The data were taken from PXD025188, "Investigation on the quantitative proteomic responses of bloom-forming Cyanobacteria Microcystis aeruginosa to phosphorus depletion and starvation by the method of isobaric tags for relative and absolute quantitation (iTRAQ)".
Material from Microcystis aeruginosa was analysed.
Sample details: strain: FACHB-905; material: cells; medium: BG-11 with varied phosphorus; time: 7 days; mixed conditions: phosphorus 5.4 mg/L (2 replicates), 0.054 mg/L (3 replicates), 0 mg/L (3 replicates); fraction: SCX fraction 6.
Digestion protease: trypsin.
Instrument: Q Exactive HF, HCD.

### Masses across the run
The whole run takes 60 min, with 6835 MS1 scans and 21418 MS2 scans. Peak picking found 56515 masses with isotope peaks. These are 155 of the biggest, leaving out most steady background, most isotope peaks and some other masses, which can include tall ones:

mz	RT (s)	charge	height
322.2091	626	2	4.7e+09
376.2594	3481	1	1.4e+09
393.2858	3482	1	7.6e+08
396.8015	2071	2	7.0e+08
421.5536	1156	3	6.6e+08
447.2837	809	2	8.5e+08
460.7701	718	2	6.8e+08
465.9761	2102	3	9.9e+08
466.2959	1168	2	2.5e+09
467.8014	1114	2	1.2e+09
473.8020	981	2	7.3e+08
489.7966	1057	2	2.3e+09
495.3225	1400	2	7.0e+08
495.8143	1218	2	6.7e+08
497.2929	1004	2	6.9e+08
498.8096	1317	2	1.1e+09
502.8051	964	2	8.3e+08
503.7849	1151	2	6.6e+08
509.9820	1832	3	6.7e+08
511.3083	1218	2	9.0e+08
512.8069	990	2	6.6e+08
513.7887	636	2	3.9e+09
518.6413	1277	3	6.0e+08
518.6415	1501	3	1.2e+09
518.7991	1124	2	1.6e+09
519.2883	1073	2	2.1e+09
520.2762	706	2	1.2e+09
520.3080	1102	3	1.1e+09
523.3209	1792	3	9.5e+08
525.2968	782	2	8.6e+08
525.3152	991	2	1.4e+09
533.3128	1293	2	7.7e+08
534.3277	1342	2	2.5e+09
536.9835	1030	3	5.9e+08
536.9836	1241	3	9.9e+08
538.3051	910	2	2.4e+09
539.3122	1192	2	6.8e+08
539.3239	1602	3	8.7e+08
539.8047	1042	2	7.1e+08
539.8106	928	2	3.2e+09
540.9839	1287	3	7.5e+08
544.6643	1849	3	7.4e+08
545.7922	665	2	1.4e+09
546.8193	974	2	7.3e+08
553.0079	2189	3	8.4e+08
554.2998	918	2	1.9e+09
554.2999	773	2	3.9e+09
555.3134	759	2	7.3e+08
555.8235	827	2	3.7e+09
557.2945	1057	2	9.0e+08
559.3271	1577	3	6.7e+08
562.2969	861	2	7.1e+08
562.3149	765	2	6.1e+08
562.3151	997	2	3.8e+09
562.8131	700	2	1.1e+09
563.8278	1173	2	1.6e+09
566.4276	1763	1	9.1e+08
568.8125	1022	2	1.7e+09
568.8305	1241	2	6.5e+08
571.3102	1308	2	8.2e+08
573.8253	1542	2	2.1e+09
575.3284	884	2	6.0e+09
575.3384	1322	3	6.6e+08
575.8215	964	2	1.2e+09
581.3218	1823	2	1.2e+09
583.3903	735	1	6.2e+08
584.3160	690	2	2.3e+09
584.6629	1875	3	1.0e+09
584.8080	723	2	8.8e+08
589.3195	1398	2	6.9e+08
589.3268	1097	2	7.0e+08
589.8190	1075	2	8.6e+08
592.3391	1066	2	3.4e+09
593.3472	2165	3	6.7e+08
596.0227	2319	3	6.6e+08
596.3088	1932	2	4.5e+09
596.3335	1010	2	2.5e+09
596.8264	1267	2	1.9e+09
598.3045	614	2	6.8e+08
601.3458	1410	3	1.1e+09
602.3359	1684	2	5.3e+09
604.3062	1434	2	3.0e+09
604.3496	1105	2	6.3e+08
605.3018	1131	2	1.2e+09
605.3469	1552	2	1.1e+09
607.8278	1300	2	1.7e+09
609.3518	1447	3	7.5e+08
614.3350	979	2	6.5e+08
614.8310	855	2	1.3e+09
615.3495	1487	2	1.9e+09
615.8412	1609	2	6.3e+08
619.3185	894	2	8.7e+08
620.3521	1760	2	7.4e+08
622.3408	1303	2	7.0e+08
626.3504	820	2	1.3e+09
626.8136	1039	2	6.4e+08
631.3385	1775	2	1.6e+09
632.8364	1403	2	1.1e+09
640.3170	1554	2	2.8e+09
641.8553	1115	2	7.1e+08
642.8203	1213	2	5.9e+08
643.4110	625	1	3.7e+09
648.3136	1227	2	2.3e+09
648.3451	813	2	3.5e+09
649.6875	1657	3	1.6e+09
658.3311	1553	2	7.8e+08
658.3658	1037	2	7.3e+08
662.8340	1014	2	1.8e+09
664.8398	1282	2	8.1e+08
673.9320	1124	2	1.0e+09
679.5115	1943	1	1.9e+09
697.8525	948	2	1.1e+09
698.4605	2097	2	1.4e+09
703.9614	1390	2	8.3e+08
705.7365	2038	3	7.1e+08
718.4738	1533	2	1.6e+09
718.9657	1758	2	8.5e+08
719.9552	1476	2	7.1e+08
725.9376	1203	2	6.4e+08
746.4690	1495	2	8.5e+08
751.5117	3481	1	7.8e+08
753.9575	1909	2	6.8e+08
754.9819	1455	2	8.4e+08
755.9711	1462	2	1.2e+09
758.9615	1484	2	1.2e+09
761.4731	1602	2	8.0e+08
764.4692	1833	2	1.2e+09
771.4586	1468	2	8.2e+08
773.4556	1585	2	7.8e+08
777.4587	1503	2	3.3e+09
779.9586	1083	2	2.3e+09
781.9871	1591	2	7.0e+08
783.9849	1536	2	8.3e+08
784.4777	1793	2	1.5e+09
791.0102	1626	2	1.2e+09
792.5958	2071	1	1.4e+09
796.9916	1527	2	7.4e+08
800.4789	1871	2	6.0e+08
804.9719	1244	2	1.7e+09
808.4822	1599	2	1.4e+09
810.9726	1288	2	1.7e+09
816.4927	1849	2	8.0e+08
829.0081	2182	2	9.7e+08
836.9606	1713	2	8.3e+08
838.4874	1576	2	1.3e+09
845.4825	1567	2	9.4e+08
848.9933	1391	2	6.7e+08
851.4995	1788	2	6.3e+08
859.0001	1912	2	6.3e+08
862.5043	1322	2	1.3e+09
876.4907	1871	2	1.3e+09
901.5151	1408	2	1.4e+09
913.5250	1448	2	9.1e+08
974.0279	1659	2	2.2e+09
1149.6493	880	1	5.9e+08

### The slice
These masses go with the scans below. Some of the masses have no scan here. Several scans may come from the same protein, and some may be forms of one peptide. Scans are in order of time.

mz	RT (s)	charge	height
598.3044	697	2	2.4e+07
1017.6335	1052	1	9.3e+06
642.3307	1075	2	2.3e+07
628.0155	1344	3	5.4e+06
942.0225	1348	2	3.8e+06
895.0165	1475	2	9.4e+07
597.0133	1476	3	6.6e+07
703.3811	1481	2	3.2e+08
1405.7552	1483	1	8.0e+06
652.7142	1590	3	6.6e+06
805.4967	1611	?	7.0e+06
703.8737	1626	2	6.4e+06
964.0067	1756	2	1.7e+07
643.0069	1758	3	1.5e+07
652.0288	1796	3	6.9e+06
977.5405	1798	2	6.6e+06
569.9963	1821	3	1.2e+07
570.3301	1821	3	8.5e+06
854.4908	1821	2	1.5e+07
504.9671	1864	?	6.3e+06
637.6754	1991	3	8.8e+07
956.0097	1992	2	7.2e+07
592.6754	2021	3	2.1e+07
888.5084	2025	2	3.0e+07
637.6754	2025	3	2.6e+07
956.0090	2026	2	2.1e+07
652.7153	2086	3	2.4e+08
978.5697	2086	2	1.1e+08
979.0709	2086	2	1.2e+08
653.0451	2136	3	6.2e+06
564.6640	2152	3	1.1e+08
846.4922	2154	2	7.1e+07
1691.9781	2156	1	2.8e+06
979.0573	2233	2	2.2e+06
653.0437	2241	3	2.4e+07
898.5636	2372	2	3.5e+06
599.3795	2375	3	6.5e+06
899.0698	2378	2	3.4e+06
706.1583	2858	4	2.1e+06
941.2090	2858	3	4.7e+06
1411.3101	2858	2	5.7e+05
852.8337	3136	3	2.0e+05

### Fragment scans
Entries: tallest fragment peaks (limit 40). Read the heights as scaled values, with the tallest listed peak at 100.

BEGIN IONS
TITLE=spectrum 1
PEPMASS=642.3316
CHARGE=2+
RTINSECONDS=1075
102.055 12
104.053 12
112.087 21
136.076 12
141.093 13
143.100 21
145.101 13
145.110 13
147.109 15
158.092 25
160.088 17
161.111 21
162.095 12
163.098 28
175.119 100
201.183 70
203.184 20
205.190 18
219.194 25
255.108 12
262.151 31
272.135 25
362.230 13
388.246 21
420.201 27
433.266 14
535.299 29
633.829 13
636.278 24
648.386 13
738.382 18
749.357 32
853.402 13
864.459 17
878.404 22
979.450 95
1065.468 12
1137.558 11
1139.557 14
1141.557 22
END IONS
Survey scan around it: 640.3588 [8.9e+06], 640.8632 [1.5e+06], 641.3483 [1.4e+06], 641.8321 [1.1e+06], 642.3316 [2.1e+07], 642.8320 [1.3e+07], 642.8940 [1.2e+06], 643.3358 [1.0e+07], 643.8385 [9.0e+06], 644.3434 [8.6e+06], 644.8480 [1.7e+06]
Interpreted peaks: {"175.119": "y1", "420.201": "y3", "636.278": "y5", "749.357": "y6", "878.404": "y7", "535.299": "b2", "648.386": "b3", "864.459": "b5", "158.092": "y1-NH3", "272.135": "y2-NH3", "102.055": "imm E", "104.053": "imm M", "112.087": "imm R-NH3"}
Assignment: (itraq8)-TEISEMNR
Estimated confidence: 99%

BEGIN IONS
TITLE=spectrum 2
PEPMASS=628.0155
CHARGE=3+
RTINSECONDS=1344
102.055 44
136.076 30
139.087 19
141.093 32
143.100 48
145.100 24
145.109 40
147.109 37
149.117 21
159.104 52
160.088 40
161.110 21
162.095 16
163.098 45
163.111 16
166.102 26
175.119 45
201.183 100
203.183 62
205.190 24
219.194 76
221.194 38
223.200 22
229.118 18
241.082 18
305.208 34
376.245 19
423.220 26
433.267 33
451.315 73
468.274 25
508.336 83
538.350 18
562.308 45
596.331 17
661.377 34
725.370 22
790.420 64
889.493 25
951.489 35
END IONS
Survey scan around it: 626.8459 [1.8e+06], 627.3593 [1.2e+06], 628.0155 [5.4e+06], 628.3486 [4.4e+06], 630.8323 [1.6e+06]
Interpreted peaks: {"451.315": "y1", "508.336": "y2", "433.267": "b1", "562.308": "b2", "661.377": "b3", "790.420": "b4", "889.493": "b5", "102.055": "imm E", "305.208": "whole tag"}
Assignment: (itraq8)-QEVEVEENIGK(itraq8)
Estimated confidence: 95%
Protein: Uncharacterized protein (MAE_39590, B0JQR2)

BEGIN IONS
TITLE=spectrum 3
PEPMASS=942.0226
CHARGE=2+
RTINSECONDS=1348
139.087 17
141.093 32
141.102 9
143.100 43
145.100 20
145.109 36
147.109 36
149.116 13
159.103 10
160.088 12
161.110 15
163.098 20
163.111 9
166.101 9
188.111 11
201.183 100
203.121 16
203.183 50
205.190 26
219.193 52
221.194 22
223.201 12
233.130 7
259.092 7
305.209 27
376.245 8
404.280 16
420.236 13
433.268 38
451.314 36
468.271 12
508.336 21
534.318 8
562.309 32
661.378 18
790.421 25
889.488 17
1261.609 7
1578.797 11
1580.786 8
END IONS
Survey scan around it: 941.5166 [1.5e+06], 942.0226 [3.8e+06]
Interpreted peaks: {"451.314": "y1", "508.336": "y2", "433.268": "b1", "562.309": "b2", "661.378": "b3", "790.421": "b4", "889.488": "b5", "1261.609": "b8", "534.318": "a2", "305.209": "whole tag"}
Assignment: (itraq8)-QEVEVEENIGK(itraq8) picked at isotope +1
Estimated confidence: 99%
Protein: Uncharacterized protein (MAE_39590, B0JQR2)

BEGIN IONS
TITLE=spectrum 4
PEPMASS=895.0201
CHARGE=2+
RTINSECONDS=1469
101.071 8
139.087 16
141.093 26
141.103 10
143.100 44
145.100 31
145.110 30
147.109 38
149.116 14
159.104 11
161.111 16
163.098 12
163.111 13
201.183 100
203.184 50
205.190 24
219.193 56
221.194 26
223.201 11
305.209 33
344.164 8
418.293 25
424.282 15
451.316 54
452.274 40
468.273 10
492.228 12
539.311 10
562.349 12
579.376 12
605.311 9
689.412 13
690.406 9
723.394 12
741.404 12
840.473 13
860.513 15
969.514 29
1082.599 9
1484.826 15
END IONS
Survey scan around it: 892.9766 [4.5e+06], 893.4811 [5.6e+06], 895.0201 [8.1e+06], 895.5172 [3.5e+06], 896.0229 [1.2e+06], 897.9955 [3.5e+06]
Interpreted peaks: {"451.316": "y1", "579.376": "y2", "452.274": "b1", "539.311": "b2", "741.404": "b4", "840.473": "b5", "969.514": "b6", "1082.599": "b7", "562.349": "y2-NH3", "690.406": "y3-NH3", "723.394": "b4-H2O", "424.282": "a1", "101.071": "imm Q", "305.209": "whole tag"}
Assignment: (itraq8)-FSTTVELQQK(itraq8)
Estimated confidence: 99%
Protein: Uncharacterized protein (MAE_03400, B0JMZ8)

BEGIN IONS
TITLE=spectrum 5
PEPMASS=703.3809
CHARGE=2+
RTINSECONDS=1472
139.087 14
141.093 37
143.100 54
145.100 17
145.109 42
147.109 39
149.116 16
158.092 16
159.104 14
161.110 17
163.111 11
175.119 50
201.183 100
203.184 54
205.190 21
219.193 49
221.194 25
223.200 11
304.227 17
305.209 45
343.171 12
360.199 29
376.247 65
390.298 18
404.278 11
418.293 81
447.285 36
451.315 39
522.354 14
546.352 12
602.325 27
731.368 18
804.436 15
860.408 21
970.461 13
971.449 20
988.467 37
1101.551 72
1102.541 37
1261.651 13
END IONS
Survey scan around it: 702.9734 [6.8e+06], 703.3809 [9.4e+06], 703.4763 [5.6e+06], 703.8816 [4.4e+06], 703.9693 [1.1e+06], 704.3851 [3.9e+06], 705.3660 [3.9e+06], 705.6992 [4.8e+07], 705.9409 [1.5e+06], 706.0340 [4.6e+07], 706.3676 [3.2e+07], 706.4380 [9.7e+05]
Interpreted peaks: {"175.119": "y1", "360.199": "y3", "602.325": "y5", "731.368": "y6", "860.408": "y7", "988.467": "y8", "418.293": "b1", "546.352": "b2", "804.436": "b4", "158.092": "y1-NH3", "343.171": "y3-NH3", "970.461": "y8-H2O", "971.449": "y8-NH3", "390.298": "a1"}
Assignment: (itraq8)-IQEELENAR
Estimated confidence: 99%
Protein: CP12 polypeptide (MAE_42295, B3DFA1)

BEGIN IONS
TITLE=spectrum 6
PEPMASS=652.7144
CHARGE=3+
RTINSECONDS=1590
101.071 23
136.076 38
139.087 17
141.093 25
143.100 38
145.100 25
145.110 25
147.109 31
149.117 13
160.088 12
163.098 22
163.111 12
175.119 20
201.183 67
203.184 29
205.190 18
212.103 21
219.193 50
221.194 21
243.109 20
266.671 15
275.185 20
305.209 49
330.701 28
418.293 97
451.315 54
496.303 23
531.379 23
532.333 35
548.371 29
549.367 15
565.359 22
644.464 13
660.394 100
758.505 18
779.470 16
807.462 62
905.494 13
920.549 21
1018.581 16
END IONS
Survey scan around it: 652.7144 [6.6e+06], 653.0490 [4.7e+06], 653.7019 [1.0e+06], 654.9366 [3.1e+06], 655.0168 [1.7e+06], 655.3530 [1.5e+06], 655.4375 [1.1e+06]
Interpreted peaks: {"451.315": "y1", "565.359": "y2", "418.293": "b1", "532.333": "b2", "660.394": "b3", "807.462": "b4", "920.549": "b5", "905.494": "y5-H2O", "1018.581": "y6-H2O", "779.470": "a4", "101.071": "imm Q", "305.209": "whole tag"}
Assignment: (itraq8)-INQFILETQNK(itraq8)
Estimated confidence: 99%
Protein: Uncharacterized protein (MAE_03400, B0JMZ8)

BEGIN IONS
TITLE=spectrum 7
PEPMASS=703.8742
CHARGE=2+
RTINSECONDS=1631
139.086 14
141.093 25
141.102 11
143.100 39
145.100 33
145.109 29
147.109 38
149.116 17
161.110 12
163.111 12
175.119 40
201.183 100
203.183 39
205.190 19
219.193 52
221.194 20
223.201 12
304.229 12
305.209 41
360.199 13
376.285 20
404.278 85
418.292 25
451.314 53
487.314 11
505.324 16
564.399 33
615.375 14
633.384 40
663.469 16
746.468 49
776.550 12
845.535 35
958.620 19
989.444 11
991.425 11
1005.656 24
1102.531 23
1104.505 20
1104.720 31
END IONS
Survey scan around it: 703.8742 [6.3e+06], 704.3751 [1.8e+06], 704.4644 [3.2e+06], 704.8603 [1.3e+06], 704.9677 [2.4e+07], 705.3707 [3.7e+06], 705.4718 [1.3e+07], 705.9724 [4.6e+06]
Interpreted peaks: -
Assignment: not identified

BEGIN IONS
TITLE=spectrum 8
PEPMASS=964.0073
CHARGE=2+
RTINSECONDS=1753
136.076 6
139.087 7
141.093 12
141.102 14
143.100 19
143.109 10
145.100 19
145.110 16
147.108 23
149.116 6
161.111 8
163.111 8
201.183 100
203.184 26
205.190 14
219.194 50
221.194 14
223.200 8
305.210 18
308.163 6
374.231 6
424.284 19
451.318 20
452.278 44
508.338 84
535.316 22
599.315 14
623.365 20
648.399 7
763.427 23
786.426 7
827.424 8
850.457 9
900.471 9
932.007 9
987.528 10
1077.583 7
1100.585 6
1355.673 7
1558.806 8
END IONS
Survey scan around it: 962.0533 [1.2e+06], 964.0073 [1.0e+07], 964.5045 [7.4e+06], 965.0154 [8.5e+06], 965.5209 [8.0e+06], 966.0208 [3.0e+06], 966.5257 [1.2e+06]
Interpreted peaks: {"451.318": "y1", "508.338": "y2", "623.365": "y3", "786.426": "y4", "900.471": "y5", "1100.585": "y7", "452.278": "b1", "599.315": "b2", "827.424": "b4", "535.316": "b2-CH4SO", "648.399": "b3-CH4SO", "763.427": "b4-CH4SO", "850.457": "b5-CH4SO", "1077.583": "b7-CH4SO", "1355.673": "b9-CH4SO", "424.284": "a1", "932.007": "p-CH4SO 2+", "136.076": "imm Y", "305.210": "whole tag"}
Assignment: (itraq8)-FM(ox)IDSINYN(deam)GK(itraq8)
Estimated confidence: 99%
Protein: Large ribosomal subunit protein bL21 (rplU, B0JQG4)

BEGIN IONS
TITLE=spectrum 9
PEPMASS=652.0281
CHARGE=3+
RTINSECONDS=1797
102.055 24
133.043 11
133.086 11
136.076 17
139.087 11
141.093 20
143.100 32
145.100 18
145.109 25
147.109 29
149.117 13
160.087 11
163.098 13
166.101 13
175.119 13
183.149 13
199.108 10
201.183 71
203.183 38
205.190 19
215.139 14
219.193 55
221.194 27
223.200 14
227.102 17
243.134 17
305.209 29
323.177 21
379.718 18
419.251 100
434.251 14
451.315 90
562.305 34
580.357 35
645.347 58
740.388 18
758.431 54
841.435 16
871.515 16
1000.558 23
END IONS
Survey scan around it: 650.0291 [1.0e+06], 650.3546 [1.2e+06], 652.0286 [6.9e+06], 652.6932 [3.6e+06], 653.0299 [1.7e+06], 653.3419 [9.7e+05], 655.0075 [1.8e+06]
Interpreted peaks: {"451.315": "y1", "580.357": "y2", "740.388": "y3", "841.435": "y4", "419.251": "b1", "645.347": "b3", "758.431": "b4", "871.515": "b5", "1000.558": "b6", "102.055": "imm E", "133.043": "imm C(cam)", "305.209": "whole tag"}
Assignment: (itraq8)-NPELLELTC(cam)EK(itraq8)
Estimated confidence: 99%
Protein: UPF0367 protein MAE_19160 (MAE_19160, B0JWQ8)

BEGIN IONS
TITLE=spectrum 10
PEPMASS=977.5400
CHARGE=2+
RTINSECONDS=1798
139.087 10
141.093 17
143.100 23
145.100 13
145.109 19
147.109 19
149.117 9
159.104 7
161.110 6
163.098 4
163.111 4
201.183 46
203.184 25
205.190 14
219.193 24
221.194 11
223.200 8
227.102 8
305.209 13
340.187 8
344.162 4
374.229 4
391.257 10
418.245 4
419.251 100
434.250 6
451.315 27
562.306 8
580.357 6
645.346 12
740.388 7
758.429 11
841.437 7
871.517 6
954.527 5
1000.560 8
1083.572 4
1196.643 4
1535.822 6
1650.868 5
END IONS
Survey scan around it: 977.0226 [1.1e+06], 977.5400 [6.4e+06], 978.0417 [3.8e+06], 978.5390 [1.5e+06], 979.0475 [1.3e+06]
Same neutral mass as scan 9, at another charge and at about the same time. Recurring here: that scan's b3, b4, b5, b6, y1, y2, y3 and y4.
Interpreted peaks: {"451.315": "y1", "580.357": "y2", "740.388": "y3", "841.437": "y4", "954.527": "y5", "1083.572": "y6", "1196.643": "y7", "1535.822": "y10", "419.251": "b1", "645.346": "b3", "758.429": "b4", "871.517": "b5", "1000.560": "b6", "391.257": "a1", "227.102": "PE internal", "340.187": "PEL internal", "305.209": "whole tag"}
Assignment: (itraq8)-NPELLELTC(cam)EK(itraq8)
Estimated confidence: 99%
Protein: UPF0367 protein MAE_19160 (MAE_19160, B0JWQ8)

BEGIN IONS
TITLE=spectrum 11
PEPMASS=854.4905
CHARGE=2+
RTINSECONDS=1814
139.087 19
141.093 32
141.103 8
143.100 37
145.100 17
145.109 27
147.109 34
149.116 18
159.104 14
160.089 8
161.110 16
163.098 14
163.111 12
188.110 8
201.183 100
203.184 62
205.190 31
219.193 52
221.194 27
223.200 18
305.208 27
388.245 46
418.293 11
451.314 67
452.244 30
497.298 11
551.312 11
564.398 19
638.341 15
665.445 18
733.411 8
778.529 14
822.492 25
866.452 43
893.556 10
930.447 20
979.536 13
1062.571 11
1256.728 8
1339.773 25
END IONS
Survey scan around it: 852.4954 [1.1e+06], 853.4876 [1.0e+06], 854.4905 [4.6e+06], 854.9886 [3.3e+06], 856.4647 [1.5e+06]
Interpreted peaks: {"451.314": "y1", "564.398": "y2", "665.445": "y3", "778.529": "y4", "893.556": "y5", "1256.728": "y8", "452.244": "b1", "930.447": "b5", "551.312": "b2-CH4SO", "638.341": "b3-CH4SO", "866.452": "b5-CH4SO", "979.536": "b6-CH4SO", "822.492": "p-CH4SO 2+", "305.208": "whole tag"}
Assignment: (itraq8)-M(ox)YSIDITLK(itraq8)
Estimated confidence: 99%
Protein: UPF0367 protein MAE_19160 (MAE_19160, B0JWQ8)

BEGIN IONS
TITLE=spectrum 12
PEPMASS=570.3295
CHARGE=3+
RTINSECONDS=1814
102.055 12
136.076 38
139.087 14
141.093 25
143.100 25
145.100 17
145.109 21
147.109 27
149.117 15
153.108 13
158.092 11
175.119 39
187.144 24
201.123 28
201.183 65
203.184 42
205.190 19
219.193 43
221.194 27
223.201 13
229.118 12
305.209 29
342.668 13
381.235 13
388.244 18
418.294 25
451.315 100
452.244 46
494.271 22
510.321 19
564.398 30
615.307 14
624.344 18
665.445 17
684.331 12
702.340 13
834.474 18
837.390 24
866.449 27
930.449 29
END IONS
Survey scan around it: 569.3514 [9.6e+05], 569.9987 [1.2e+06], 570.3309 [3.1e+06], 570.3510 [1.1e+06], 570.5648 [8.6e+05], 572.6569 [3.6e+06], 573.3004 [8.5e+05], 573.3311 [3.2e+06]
Interpreted peaks: {"451.315": "y1", "564.398": "y2", "665.445": "y3", "452.244": "b1", "615.307": "b2", "702.340": "b3", "930.449": "b5", "684.331": "b3-H2O", "866.449": "b5-CH4SO", "136.076": "imm Y", "305.209": "whole tag"}
Assignment: (itraq8)-M(ox)YSIDITLK(itraq8) picked at isotope +1
Estimated confidence: 99%
Protein: UPF0367 protein MAE_19160 (MAE_19160, B0JWQ8)

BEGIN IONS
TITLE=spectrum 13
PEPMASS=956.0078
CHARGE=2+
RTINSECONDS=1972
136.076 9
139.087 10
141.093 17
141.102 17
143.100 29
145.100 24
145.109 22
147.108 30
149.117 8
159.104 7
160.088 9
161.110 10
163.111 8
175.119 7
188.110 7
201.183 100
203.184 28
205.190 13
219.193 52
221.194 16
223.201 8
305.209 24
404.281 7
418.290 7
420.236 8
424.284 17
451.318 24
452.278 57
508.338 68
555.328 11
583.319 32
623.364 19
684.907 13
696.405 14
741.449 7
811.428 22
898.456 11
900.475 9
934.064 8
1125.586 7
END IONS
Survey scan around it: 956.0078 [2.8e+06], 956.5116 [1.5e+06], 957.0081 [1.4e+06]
Compared with scan 8, the neutral mass is about 16.00 Da lighter. Shared peaks include that scan's b1, y1, y2, y3 and y5. Shifted by that mass: that scan's b2 to 583.319, b4 to 811.428.
Interpreted peaks: {"451.318": "y1", "508.338": "y2", "623.364": "y3", "900.475": "y5", "452.278": "b1", "583.319": "b2", "696.405": "b3", "811.428": "b4", "898.456": "b5", "1125.586": "b7", "424.284": "a1", "555.328": "a2", "136.076": "imm Y", "305.209": "whole tag"}
Assignment: (itraq8)-FMIDSINYN(deam)GK(itraq8)
Estimated confidence: 99%
Protein: Large ribosomal subunit protein bL21 (rplU, B0JQG4)

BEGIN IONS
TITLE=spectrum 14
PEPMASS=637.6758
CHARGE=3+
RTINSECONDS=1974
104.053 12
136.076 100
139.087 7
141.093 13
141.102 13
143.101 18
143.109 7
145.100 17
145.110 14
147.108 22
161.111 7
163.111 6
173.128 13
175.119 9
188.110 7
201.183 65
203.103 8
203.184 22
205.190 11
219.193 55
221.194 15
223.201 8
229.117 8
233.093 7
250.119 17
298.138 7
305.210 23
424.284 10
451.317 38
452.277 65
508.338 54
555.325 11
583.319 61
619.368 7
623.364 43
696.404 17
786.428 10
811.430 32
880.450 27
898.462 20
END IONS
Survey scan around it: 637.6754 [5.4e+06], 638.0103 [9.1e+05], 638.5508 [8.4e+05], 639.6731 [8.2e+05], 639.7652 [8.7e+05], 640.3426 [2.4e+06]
Same neutral mass as scan 13, in a different charge state and at about the same time. Shared peaks include scan 13's b1, b2, b3, b4, b5, y1, y2 and y3.
Interpreted peaks: {"451.317": "y1", "508.338": "y2", "623.364": "y3", "786.428": "y4", "452.277": "b1", "583.319": "b2", "696.404": "b3", "811.430": "b4", "898.462": "b5", "880.450": "b5-H2O", "424.284": "a1", "555.325": "a2", "229.117": "ID internal", "104.053": "imm M", "136.076": "imm Y", "305.210": "whole tag"}
Assignment: (itraq8)-FMIDSINYN(deam)GK(itraq8)
Estimated confidence: 90%
Protein: Large ribosomal subunit protein bL21 (rplU, B0JQG4)

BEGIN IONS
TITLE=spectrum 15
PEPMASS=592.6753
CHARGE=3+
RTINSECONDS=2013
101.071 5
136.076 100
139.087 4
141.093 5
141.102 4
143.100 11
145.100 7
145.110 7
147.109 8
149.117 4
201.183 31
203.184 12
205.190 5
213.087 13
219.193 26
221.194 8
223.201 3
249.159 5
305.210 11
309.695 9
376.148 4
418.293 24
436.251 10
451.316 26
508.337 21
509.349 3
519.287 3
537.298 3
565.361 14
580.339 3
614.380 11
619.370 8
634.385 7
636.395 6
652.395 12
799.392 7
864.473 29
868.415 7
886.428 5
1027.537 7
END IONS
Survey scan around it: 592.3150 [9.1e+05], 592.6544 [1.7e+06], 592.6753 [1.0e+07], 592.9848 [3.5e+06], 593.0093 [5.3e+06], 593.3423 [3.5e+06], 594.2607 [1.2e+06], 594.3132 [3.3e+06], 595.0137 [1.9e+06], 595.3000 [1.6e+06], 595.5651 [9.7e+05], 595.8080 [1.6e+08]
Interpreted peaks: {"451.316": "y1", "508.337": "y2", "636.395": "y3", "418.293": "b1", "565.361": "b2", "652.395": "b3", "864.473": "b5", "1027.537": "b6", "619.370": "y3-NH3", "634.385": "b3-H2O", "213.087": "PD internal", "376.148": "PDY internal", "101.071": "imm Q", "136.076": "imm Y", "305.210": "whole tag"}
Assignment: (itraq8)-LFSPDYLQGK(itraq8)
Estimated confidence: 99%
Protein: UDP-N-acetylmuramoyl-L-alanyl-D-glutamate--2,6-diaminopimelate ligase (murE, B0JYD6)

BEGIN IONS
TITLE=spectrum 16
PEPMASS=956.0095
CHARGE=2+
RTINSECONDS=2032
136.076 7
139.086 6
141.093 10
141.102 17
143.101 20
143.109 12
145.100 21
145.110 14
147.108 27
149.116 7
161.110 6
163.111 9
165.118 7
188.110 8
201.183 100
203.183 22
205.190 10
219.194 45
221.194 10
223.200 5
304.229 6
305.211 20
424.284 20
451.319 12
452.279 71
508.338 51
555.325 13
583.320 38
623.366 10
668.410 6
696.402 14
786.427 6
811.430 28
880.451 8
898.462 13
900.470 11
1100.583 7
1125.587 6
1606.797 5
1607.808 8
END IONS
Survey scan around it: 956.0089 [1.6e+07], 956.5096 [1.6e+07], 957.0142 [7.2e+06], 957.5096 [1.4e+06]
The same neutral mass as scan 14, in a different charge state. Shared peaks include that scan's b2, b3, b4, b5, y1, y2, y3 and y4.
Interpreted peaks: {"451.319": "y1", "508.338": "y2", "623.366": "y3", "786.427": "y4", "900.470": "y5", "1100.583": "y7", "452.279": "b1", "583.320": "b2", "696.402": "b3", "811.430": "b4", "898.462": "b5", "1125.587": "b7", "880.451": "b5-H2O", "424.284": "a1", "555.325": "a2", "668.410": "a3", "136.076": "imm Y", "305.211": "whole tag"}
Assignment: (itraq8)-FMIDSINYN(deam)GK(itraq8)
Estimated confidence: 99%
Protein: Large ribosomal subunit protein bL21 (rplU, B0JQG4)

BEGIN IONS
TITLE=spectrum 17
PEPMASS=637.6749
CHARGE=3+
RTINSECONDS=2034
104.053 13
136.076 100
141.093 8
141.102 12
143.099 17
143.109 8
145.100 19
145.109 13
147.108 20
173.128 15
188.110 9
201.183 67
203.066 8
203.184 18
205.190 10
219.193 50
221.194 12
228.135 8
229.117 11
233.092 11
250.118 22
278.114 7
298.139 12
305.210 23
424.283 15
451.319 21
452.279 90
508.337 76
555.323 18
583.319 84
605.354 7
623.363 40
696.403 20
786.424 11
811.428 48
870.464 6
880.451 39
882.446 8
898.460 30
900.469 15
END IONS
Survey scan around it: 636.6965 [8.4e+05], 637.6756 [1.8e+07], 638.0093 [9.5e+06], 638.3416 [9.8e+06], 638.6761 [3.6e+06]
The same neutral mass as scan 16, at another charge and at about the same time. The peaks in common include that scan's b3, b4, b5, y1, y2, y3, y4 and y5.
Interpreted peaks: {"451.319": "y1", "508.337": "y2", "623.363": "y3", "786.424": "y4", "900.469": "y5", "452.279": "b1", "583.319": "b2", "696.403": "b3", "811.428": "b4", "898.460": "b5", "605.354": "y3-H2O", "880.451": "b5-H2O", "424.283": "a1", "555.323": "a2", "870.464": "a5", "203.066": "DS internal", "228.135": "IN internal", "229.117": "ID internal", "250.118": "NY-CO internal", "278.114": "NY internal", "104.053": "imm M", "136.076": "imm Y", "305.210": "whole tag"}
Assignment: (itraq8)-FMIDSINYN(deam)GK(itraq8)
Estimated confidence: 99%
Protein: Large ribosomal subunit protein bL21 (rplU, B0JQG4)

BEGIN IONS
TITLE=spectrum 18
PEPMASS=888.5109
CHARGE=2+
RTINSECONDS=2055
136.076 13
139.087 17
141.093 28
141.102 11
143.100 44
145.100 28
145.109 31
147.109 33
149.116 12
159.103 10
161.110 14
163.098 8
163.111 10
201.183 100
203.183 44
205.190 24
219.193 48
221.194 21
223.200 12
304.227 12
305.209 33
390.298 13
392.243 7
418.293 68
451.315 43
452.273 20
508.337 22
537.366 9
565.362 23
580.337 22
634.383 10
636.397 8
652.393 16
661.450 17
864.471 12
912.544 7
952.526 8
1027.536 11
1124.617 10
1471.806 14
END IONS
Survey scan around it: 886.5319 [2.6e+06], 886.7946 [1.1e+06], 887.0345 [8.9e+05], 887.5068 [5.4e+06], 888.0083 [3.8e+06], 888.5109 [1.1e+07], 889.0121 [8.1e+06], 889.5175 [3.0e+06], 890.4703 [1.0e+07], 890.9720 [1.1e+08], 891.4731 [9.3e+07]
The same neutral mass as scan 15, in a different charge state. The peaks in common include that scan's b1, b2, b3, b5, b6, y1, y2 and y3.
Interpreted peaks: {"451.315": "y1", "508.337": "y2", "636.397": "y3", "912.544": "y5", "1124.617": "y7", "418.293": "b1", "565.362": "b2", "652.393": "b3", "864.471": "b5", "1027.536": "b6", "634.383": "b3-H2O", "390.298": "a1", "537.366": "a2", "136.076": "imm Y", "305.209": "whole tag"}
Assignment: (itraq8)-LFSPDYLQGK(itraq8)
Estimated confidence: 99%
Protein: UDP-N-acetylmuramoyl-L-alanyl-D-glutamate--2,6-diaminopimelate ligase (murE, B0JYD6)

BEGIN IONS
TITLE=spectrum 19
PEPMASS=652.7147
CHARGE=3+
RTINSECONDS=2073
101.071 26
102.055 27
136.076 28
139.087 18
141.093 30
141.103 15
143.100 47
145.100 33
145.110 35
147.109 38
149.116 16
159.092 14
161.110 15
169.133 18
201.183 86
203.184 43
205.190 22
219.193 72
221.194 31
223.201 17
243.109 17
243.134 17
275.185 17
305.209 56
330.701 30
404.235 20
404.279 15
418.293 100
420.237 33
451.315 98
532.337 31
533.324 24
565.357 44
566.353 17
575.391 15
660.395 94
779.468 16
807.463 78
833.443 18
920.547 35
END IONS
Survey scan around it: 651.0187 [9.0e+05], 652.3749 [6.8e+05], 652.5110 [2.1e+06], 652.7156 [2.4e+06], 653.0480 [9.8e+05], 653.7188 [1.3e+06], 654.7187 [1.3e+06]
Same precursor as scan 6, but 8 min later. The peaks in common include that scan's b1, b2, b3, b4, b5, y1 and y2.
Interpreted peaks: {"451.315": "y1", "565.357": "y2", "418.293": "b1", "532.337": "b2", "660.395": "b3", "807.463": "b4", "920.547": "b5", "779.468": "a4", "101.071": "imm Q", "102.055": "imm E", "305.209": "whole tag"}
Assignment: (itraq8)-INQFILETQNK(itraq8)
Estimated confidence: 99%
Protein: Uncharacterized protein (MAE_03400, B0JMZ8)

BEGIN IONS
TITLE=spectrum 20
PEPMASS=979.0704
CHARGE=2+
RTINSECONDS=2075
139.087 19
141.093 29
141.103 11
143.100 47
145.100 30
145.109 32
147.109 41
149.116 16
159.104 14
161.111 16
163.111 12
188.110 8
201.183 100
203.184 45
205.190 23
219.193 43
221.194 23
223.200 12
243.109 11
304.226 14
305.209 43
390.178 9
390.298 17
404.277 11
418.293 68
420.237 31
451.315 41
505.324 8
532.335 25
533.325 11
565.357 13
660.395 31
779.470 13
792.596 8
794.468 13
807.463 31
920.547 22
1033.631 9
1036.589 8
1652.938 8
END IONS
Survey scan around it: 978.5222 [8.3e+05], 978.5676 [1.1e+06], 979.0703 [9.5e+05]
Interpreted peaks: {"451.315": "y1", "565.357": "y2", "794.468": "y4", "1036.589": "y6", "418.293": "b1", "532.335": "b2", "660.395": "b3", "807.463": "b4", "920.547": "b5", "1033.631": "b6", "390.298": "a1", "779.470": "a4", "390.178": "NQF internal", "305.209": "whole tag"}
Assignment: (itraq8)-INQFILETQNK(itraq8) picked at isotope +1
Estimated confidence: 99%
Protein: Uncharacterized protein (MAE_03400, B0JMZ8)

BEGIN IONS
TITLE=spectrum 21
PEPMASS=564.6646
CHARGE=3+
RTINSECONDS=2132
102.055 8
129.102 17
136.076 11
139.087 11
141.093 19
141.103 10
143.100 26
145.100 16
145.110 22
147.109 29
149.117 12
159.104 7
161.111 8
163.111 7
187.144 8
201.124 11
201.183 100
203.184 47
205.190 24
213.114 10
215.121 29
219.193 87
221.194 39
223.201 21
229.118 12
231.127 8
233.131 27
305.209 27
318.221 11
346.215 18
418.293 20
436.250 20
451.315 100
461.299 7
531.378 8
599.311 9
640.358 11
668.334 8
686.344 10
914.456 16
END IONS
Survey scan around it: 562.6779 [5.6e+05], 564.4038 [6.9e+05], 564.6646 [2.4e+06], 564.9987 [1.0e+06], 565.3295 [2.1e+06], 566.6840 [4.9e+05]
Compared with scan 11, this peptide measures about 15.99 Da lighter. The peaks in common include scan 11's y1. Shifted by that mass: scan 11's b1 to 436.250, b5 to 914.456.
Interpreted peaks: {"451.315": "y1", "436.250": "b1", "599.311": "b2", "686.344": "b3", "914.456": "b5", "668.334": "b3-H2O", "136.076": "imm Y", "305.209": "whole tag"}
Assignment: (itraq8)-MYSIDITLK(itraq8)
Estimated confidence: 98%
Protein: UPF0367 protein MAE_19160 (MAE_19160, B0JWQ8)

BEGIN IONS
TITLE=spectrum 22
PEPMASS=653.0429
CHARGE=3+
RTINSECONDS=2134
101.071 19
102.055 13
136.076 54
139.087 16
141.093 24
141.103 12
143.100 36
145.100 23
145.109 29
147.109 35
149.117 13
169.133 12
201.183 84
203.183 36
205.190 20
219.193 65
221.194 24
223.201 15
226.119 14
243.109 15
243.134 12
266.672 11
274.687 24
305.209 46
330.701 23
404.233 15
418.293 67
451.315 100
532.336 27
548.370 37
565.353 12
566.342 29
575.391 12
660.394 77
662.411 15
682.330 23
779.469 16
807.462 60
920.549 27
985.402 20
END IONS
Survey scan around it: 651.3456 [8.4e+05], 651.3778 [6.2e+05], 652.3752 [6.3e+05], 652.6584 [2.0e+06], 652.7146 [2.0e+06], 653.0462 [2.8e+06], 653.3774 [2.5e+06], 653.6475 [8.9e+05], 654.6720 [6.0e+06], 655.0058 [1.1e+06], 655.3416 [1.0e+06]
Against scan 19, the neutral mass is about 0.98 Da heavier. The peaks in common include scan 19's b1, b2, b3, b4, b5 and y1. Moved by the same mass: scan 19's y2 to 566.342.
Interpreted peaks: {"451.315": "y1", "566.342": "y2", "418.293": "b1", "532.336": "b2", "660.394": "b3", "807.462": "b4", "920.549": "b5", "779.469": "a4", "101.071": "imm Q", "102.055": "imm E", "305.209": "whole tag"}
Assignment: (itraq8)-INQFILETQN(deam)K(itraq8)
Estimated confidence: 80%
Other possibilities: (itraq8)-INQFILETQ(deam)NK(itraq8), probability 15%
Too few site-determining ions to place the modification firmly.
Protein: Uncharacterized protein (MAE_03400, B0JMZ8)

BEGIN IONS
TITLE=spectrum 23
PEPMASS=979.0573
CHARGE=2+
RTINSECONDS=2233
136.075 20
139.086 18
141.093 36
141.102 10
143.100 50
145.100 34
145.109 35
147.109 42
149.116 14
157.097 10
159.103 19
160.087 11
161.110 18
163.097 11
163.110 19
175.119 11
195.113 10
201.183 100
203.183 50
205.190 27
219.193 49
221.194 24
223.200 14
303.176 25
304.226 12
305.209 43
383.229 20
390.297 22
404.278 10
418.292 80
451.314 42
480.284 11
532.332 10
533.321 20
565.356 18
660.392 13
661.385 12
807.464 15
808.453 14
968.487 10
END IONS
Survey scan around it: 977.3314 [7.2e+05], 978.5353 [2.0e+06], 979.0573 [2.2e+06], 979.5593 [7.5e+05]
Relative to scan 19, the neutral mass is about 0.98 Da heavier. Recurring here: scan 19's b1, b2, b3, b4, y1 and y2.
Interpreted peaks: {"451.314": "y1", "565.356": "y2", "418.292": "b1", "532.332": "b2", "660.392": "b3", "807.464": "b4", "390.297": "a1", "305.209": "whole tag"}
Assignment: (itraq8)-INQFILETQ(deam)NK(itraq8)
Estimated confidence: 65%
Other possibilities: (itraq8)-INQFILETQNK(itraq8) picked at isotope +1, probability 10%; (itraq8)-IN(deam)QFILETQNK(itraq8), probability 10%
Protein: Uncharacterized protein (MAE_03400, B0JMZ8)

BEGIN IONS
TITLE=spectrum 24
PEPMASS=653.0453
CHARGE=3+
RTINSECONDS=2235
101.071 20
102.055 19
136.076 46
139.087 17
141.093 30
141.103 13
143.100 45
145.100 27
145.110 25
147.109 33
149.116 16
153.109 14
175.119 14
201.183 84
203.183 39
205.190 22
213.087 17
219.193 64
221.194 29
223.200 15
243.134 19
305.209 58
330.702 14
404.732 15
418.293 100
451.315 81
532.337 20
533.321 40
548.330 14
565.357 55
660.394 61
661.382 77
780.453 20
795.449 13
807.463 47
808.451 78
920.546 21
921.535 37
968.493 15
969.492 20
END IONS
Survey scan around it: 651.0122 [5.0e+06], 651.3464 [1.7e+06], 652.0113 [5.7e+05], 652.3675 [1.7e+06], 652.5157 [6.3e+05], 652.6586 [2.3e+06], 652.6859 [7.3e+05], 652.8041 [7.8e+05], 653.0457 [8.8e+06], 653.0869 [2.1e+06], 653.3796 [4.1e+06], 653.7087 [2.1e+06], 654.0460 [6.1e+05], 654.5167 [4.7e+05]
Against scan 19, the neutral mass is about 0.99 Da heavier. The peaks in common include that scan's b1, b2, b3, b4, b5, y1 and y2.
Interpreted peaks: {"451.315": "y1", "565.357": "y2", "795.449": "y4", "418.293": "b1", "532.337": "b2", "660.394": "b3", "807.463": "b4", "920.546": "b5", "548.330": "y2-NH3", "101.071": "imm Q", "102.055": "imm E", "305.209": "whole tag"}
Assignment: (itraq8)-INQFILETQ(deam)NK(itraq8)
Estimated confidence: 90%
Protein: Uncharacterized protein (MAE_03400, B0JMZ8)

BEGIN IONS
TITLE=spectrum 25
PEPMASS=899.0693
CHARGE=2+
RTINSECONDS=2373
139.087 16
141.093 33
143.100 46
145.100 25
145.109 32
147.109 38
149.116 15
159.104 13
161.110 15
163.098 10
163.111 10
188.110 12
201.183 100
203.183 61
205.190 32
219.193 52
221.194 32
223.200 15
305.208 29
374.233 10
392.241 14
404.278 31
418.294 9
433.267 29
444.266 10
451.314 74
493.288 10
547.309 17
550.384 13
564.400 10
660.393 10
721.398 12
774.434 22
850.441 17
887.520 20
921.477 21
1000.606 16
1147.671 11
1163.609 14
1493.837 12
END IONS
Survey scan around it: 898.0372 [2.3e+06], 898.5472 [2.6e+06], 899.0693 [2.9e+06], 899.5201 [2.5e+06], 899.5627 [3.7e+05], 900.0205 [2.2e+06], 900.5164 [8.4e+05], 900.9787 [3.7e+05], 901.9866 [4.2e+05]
Interpreted peaks: {"451.314": "y1", "550.384": "y2", "433.267": "b1", "547.309": "b2", "660.393": "b3", "774.434": "b4", "887.520": "b5", "1000.606": "b6", "1147.671": "b7", "305.208": "whole tag"}
Assignment: (itraq8)-QNLNLLFVVK(itraq8) picked at isotope +1
Estimated confidence: 99%
Protein: Chromophore lyase CpcS/CpeS (cpcS, B0JMX0)

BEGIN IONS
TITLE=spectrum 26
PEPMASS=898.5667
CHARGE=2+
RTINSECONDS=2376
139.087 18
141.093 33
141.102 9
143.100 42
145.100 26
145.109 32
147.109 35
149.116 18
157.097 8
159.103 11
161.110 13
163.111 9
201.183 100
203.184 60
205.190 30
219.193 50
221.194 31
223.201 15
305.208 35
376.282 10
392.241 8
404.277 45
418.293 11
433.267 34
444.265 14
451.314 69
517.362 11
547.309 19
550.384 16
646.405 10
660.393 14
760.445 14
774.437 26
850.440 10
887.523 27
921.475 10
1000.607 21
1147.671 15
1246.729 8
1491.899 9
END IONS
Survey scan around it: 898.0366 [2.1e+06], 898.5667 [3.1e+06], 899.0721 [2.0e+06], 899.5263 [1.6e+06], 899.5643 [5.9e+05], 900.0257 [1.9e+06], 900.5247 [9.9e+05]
Interpreted peaks: {"451.314": "y1", "550.384": "y2", "433.267": "b1", "547.309": "b2", "660.393": "b3", "774.437": "b4", "887.523": "b5", "1000.607": "b6", "1147.671": "b7", "1246.729": "b8", "305.208": "whole tag"}
Assignment: (itraq8)-QNLNLLFVVK(itraq8)
Estimated confidence: 99%
Protein: Chromophore lyase CpcS/CpeS (cpcS, B0JMX0)

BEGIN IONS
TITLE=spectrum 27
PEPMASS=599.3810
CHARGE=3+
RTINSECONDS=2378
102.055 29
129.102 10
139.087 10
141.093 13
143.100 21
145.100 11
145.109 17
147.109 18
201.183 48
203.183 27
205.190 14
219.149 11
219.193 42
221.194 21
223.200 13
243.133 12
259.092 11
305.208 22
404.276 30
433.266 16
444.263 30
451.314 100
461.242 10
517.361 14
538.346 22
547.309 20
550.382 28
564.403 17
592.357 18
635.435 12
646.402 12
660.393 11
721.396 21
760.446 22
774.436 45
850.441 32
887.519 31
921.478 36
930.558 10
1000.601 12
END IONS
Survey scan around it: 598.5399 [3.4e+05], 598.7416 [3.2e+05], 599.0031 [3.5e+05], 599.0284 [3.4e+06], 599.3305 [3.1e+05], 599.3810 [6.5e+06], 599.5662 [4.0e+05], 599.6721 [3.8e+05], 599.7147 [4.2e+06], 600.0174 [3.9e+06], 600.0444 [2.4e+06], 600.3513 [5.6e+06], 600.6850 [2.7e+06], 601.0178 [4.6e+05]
Same neutral mass as scan 26, at another charge and at about the same time. Recurring here: scan 26's b1, b2, b3, b4, b5, b6, y1 and y2.
Interpreted peaks: {"451.314": "y1", "550.382": "y2", "433.266": "b1", "547.309": "b2", "660.393": "b3", "774.436": "b4", "887.519": "b5", "1000.601": "b6", "305.208": "whole tag"}
Assignment: (itraq8)-QNLNLLFVVK(itraq8)
Estimated confidence: 99%
Protein: Chromophore lyase CpcS/CpeS (cpcS, B0JMX0)

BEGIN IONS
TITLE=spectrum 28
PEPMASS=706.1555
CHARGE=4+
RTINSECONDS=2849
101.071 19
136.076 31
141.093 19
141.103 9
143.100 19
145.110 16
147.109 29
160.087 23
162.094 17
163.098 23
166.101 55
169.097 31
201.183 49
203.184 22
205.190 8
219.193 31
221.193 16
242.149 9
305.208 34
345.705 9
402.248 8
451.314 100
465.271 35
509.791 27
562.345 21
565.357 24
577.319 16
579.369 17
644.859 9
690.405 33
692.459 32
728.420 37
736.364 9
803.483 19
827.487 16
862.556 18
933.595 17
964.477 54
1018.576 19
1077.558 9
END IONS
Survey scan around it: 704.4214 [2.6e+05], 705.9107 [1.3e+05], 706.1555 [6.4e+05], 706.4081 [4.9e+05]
Interpreted peaks: {"451.314": "y1", "579.369": "y2", "692.459": "y3", "862.556": "y5", "933.595": "y6", "736.364": "b4", "964.477": "b6", "1077.558": "b7", "562.345": "y2-NH3", "242.149": "IAG internal", "101.071": "imm Q", "305.208": "whole tag"}
Assignment: (itraq8)-TDTNLDILSLTDPAIAGILQK(itraq8) picked at isotope +1
Estimated confidence: 90%
Protein: Serine hydroxymethyltransferase (glyA, B0JPX8)

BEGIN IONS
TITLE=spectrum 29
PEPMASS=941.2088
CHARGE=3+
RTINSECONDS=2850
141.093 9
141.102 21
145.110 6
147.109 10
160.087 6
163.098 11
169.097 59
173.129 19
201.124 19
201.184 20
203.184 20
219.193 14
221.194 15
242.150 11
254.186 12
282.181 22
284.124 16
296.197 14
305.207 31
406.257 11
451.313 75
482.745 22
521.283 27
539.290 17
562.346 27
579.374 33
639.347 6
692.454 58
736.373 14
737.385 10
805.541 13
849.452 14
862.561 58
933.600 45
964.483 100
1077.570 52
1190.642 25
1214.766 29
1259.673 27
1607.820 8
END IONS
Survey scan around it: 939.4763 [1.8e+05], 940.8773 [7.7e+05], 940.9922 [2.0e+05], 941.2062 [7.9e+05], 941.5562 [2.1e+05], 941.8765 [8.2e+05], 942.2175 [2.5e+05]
Interpreted peaks: {"451.313": "y1", "579.374": "y2", "692.454": "y3", "805.541": "y4", "862.561": "y5", "933.600": "y6", "1214.766": "y9", "406.257": "b1", "521.283": "b2", "736.373": "b4", "849.452": "b5", "964.483": "b6", "1077.570": "b7", "1190.642": "b8", "562.346": "y2-NH3", "1259.673": "b9-H2O", "141.102": "PA-CO internal", "169.097": "PA internal", "173.129": "LS-CO internal", "201.124": "LS internal", "242.150": "LQ internal", "282.181": "PAI internal", "284.124": "DPA internal"}
Assignment: (itraq8)-TDTNLDILSLTDPAIAGILQK(itraq8) picked at isotope +1
Estimated confidence: 99%
Protein: Serine hydroxymethyltransferase (glyA, B0JPX8)

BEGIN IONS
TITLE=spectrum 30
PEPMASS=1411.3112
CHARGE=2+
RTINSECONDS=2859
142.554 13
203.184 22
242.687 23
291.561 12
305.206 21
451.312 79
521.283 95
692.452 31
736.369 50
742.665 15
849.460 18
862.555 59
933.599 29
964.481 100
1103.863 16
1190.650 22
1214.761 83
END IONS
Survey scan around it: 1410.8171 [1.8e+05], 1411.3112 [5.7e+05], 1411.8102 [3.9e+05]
Interpreted peaks: {"451.312": "y1", "692.452": "y3", "862.555": "y5", "933.599": "y6", "1214.761": "y9", "521.283": "b2", "736.369": "b4", "849.460": "b5", "964.481": "b6", "1190.650": "b8"}
Assignment: (itraq8)-TDTNLDILSLTDPAIAGILQK(itraq8) picked at isotope +1
Estimated confidence: 99%
Protein: Serine hydroxymethyltransferase (glyA, B0JPX8)

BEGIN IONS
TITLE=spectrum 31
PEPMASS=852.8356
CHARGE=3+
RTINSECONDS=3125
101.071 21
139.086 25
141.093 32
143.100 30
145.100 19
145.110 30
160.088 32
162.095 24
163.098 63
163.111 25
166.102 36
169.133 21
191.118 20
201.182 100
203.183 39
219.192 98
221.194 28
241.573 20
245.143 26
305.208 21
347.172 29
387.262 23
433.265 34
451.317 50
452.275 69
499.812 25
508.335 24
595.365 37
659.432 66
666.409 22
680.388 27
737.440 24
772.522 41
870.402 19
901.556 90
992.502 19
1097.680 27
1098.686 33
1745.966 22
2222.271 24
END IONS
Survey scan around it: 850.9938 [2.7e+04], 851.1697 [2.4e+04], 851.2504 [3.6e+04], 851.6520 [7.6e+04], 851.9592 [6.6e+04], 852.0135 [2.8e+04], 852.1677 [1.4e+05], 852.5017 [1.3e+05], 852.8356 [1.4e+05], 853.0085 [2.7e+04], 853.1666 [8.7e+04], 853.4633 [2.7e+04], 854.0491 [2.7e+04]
Interpreted peaks: {"451.317": "y1", "508.335": "y2", "595.365": "y3", "666.409": "y4", "737.440": "y5", "433.265": "b1", "659.432": "b3", "772.522": "b4", "901.556": "b5", "1097.680": "b7", "101.071": "imm Q", "305.208": "whole tag", "1098.686": "b7 iso1"}
Assignment: (itraq8)-QILIEPVFAQFVQAASGK(itraq8) picked at isotope +2
Estimated confidence: 98%
Protein: Photosystem I P700 chlorophyll a apoprotein A2 (psaB, B0JUY1)

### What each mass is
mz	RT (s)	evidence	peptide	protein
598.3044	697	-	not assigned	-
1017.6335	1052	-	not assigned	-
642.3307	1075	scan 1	(itraq8)-TEISEMNR	-
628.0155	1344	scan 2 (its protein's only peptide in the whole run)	(itraq8)-QEVEVEENIGK(itraq8)	Uncharacterized protein (B0JQR2) (rests on one peptide)
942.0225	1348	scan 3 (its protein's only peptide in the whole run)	(itraq8)-QEVEVEENIGK(itraq8) picked at isotope +1	Uncharacterized protein (B0JQR2) (rests on one peptide)
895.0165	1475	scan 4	(itraq8)-FSTTVELQQK(itraq8)	Uncharacterized protein (B0JMZ8)
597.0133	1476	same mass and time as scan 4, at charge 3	(itraq8)-FSTTVELQQK(itraq8)	Uncharacterized protein (B0JMZ8)
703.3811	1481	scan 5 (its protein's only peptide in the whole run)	(itraq8)-IQEELENAR	CP12 polypeptide (B3DFA1) (rests on one peptide)
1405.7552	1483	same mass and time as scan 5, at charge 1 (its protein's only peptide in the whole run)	(itraq8)-IQEELENAR	CP12 polypeptide (B3DFA1) (rests on one peptide)
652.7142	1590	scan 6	(itraq8)-INQFILETQNK(itraq8)	Uncharacterized protein (B0JMZ8)
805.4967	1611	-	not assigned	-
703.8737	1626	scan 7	not assigned	-
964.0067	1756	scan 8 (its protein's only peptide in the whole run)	(itraq8)-FM(ox)IDSINYN(deam)GK(itraq8)	rplU (rests on one peptide)
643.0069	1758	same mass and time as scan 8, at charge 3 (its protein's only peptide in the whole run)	(itraq8)-FM(ox)IDSINYN(deam)GK(itraq8)	rplU (rests on one peptide)
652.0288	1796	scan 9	(itraq8)-NPELLELTC(cam)EK(itraq8)	MAE_19160
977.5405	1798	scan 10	(itraq8)-NPELLELTC(cam)EK(itraq8)	MAE_19160
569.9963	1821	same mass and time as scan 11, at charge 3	(itraq8)-M(ox)YSIDITLK(itraq8)	MAE_19160
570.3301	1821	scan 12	(itraq8)-M(ox)YSIDITLK(itraq8) picked at isotope +1	MAE_19160
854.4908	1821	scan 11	(itraq8)-M(ox)YSIDITLK(itraq8)	MAE_19160
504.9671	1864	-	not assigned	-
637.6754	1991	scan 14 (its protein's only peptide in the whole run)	(itraq8)-FMIDSINYN(deam)GK(itraq8)	rplU (rests on one peptide)
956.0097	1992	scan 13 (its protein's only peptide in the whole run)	(itraq8)-FMIDSINYN(deam)GK(itraq8)	rplU (rests on one peptide)
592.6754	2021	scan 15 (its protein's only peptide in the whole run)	(itraq8)-LFSPDYLQGK(itraq8)	murE (rests on one peptide)
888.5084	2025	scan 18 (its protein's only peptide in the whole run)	(itraq8)-LFSPDYLQGK(itraq8)	murE (rests on one peptide)
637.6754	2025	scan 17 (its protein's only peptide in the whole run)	(itraq8)-FMIDSINYN(deam)GK(itraq8)	rplU (rests on one peptide)
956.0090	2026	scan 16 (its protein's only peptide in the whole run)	(itraq8)-FMIDSINYN(deam)GK(itraq8)	rplU (rests on one peptide)
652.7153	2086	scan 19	(itraq8)-INQFILETQNK(itraq8)	Uncharacterized protein (B0JMZ8)
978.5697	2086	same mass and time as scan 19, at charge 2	(itraq8)-INQFILETQNK(itraq8)	Uncharacterized protein (B0JMZ8)
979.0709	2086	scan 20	(itraq8)-INQFILETQNK(itraq8) picked at isotope +1	Uncharacterized protein (B0JMZ8)
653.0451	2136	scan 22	(itraq8)-INQFILETQN(deam)K(itraq8) (site uncertain)	Uncharacterized protein (B0JMZ8)
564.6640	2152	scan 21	(itraq8)-MYSIDITLK(itraq8)	MAE_19160
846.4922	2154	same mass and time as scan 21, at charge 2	(itraq8)-MYSIDITLK(itraq8)	MAE_19160
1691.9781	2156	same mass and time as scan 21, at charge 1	(itraq8)-MYSIDITLK(itraq8)	MAE_19160
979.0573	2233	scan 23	(itraq8)-INQFILETQ(deam)NK(itraq8) (modification uncertain)	Uncharacterized protein (B0JMZ8)
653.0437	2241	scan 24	(itraq8)-INQFILETQ(deam)NK(itraq8)	Uncharacterized protein (B0JMZ8)
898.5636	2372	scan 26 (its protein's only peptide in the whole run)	(itraq8)-QNLNLLFVVK(itraq8)	cpcS (rests on one peptide)
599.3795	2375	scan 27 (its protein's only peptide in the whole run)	(itraq8)-QNLNLLFVVK(itraq8)	cpcS (rests on one peptide)
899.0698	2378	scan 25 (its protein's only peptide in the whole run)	(itraq8)-QNLNLLFVVK(itraq8) picked at isotope +1	cpcS (rests on one peptide)
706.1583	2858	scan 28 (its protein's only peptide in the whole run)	(itraq8)-TDTNLDILSLTDPAIAGILQK(itraq8) picked at isotope +1	glyA (rests on one peptide)
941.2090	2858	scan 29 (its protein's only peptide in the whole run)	(itraq8)-TDTNLDILSLTDPAIAGILQK(itraq8) picked at isotope +1	glyA (rests on one peptide)
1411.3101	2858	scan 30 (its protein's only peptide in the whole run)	(itraq8)-TDTNLDILSLTDPAIAGILQK(itraq8) picked at isotope +1	glyA (rests on one peptide)
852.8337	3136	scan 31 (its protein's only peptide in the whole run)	(itraq8)-QILIEPVFAQFVQAASGK(itraq8) picked at isotope +2	psaB (rests on one peptide)

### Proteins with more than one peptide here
- Scans 4, 6, 19, 20, 22, 23 and 24: 2 peptides of Uncharacterized protein (MAE_03400, B0JMZ8). These scans cover residues 12-22 and 147-156 of its 592 residues.
- Scans 9, 10, 11, 12 and 21: 2 peptides of UPF0367 protein MAE_19160 (MAE_19160, B0JWQ8). These scans cover residues 1-9 and 40-50 of its 89 residues.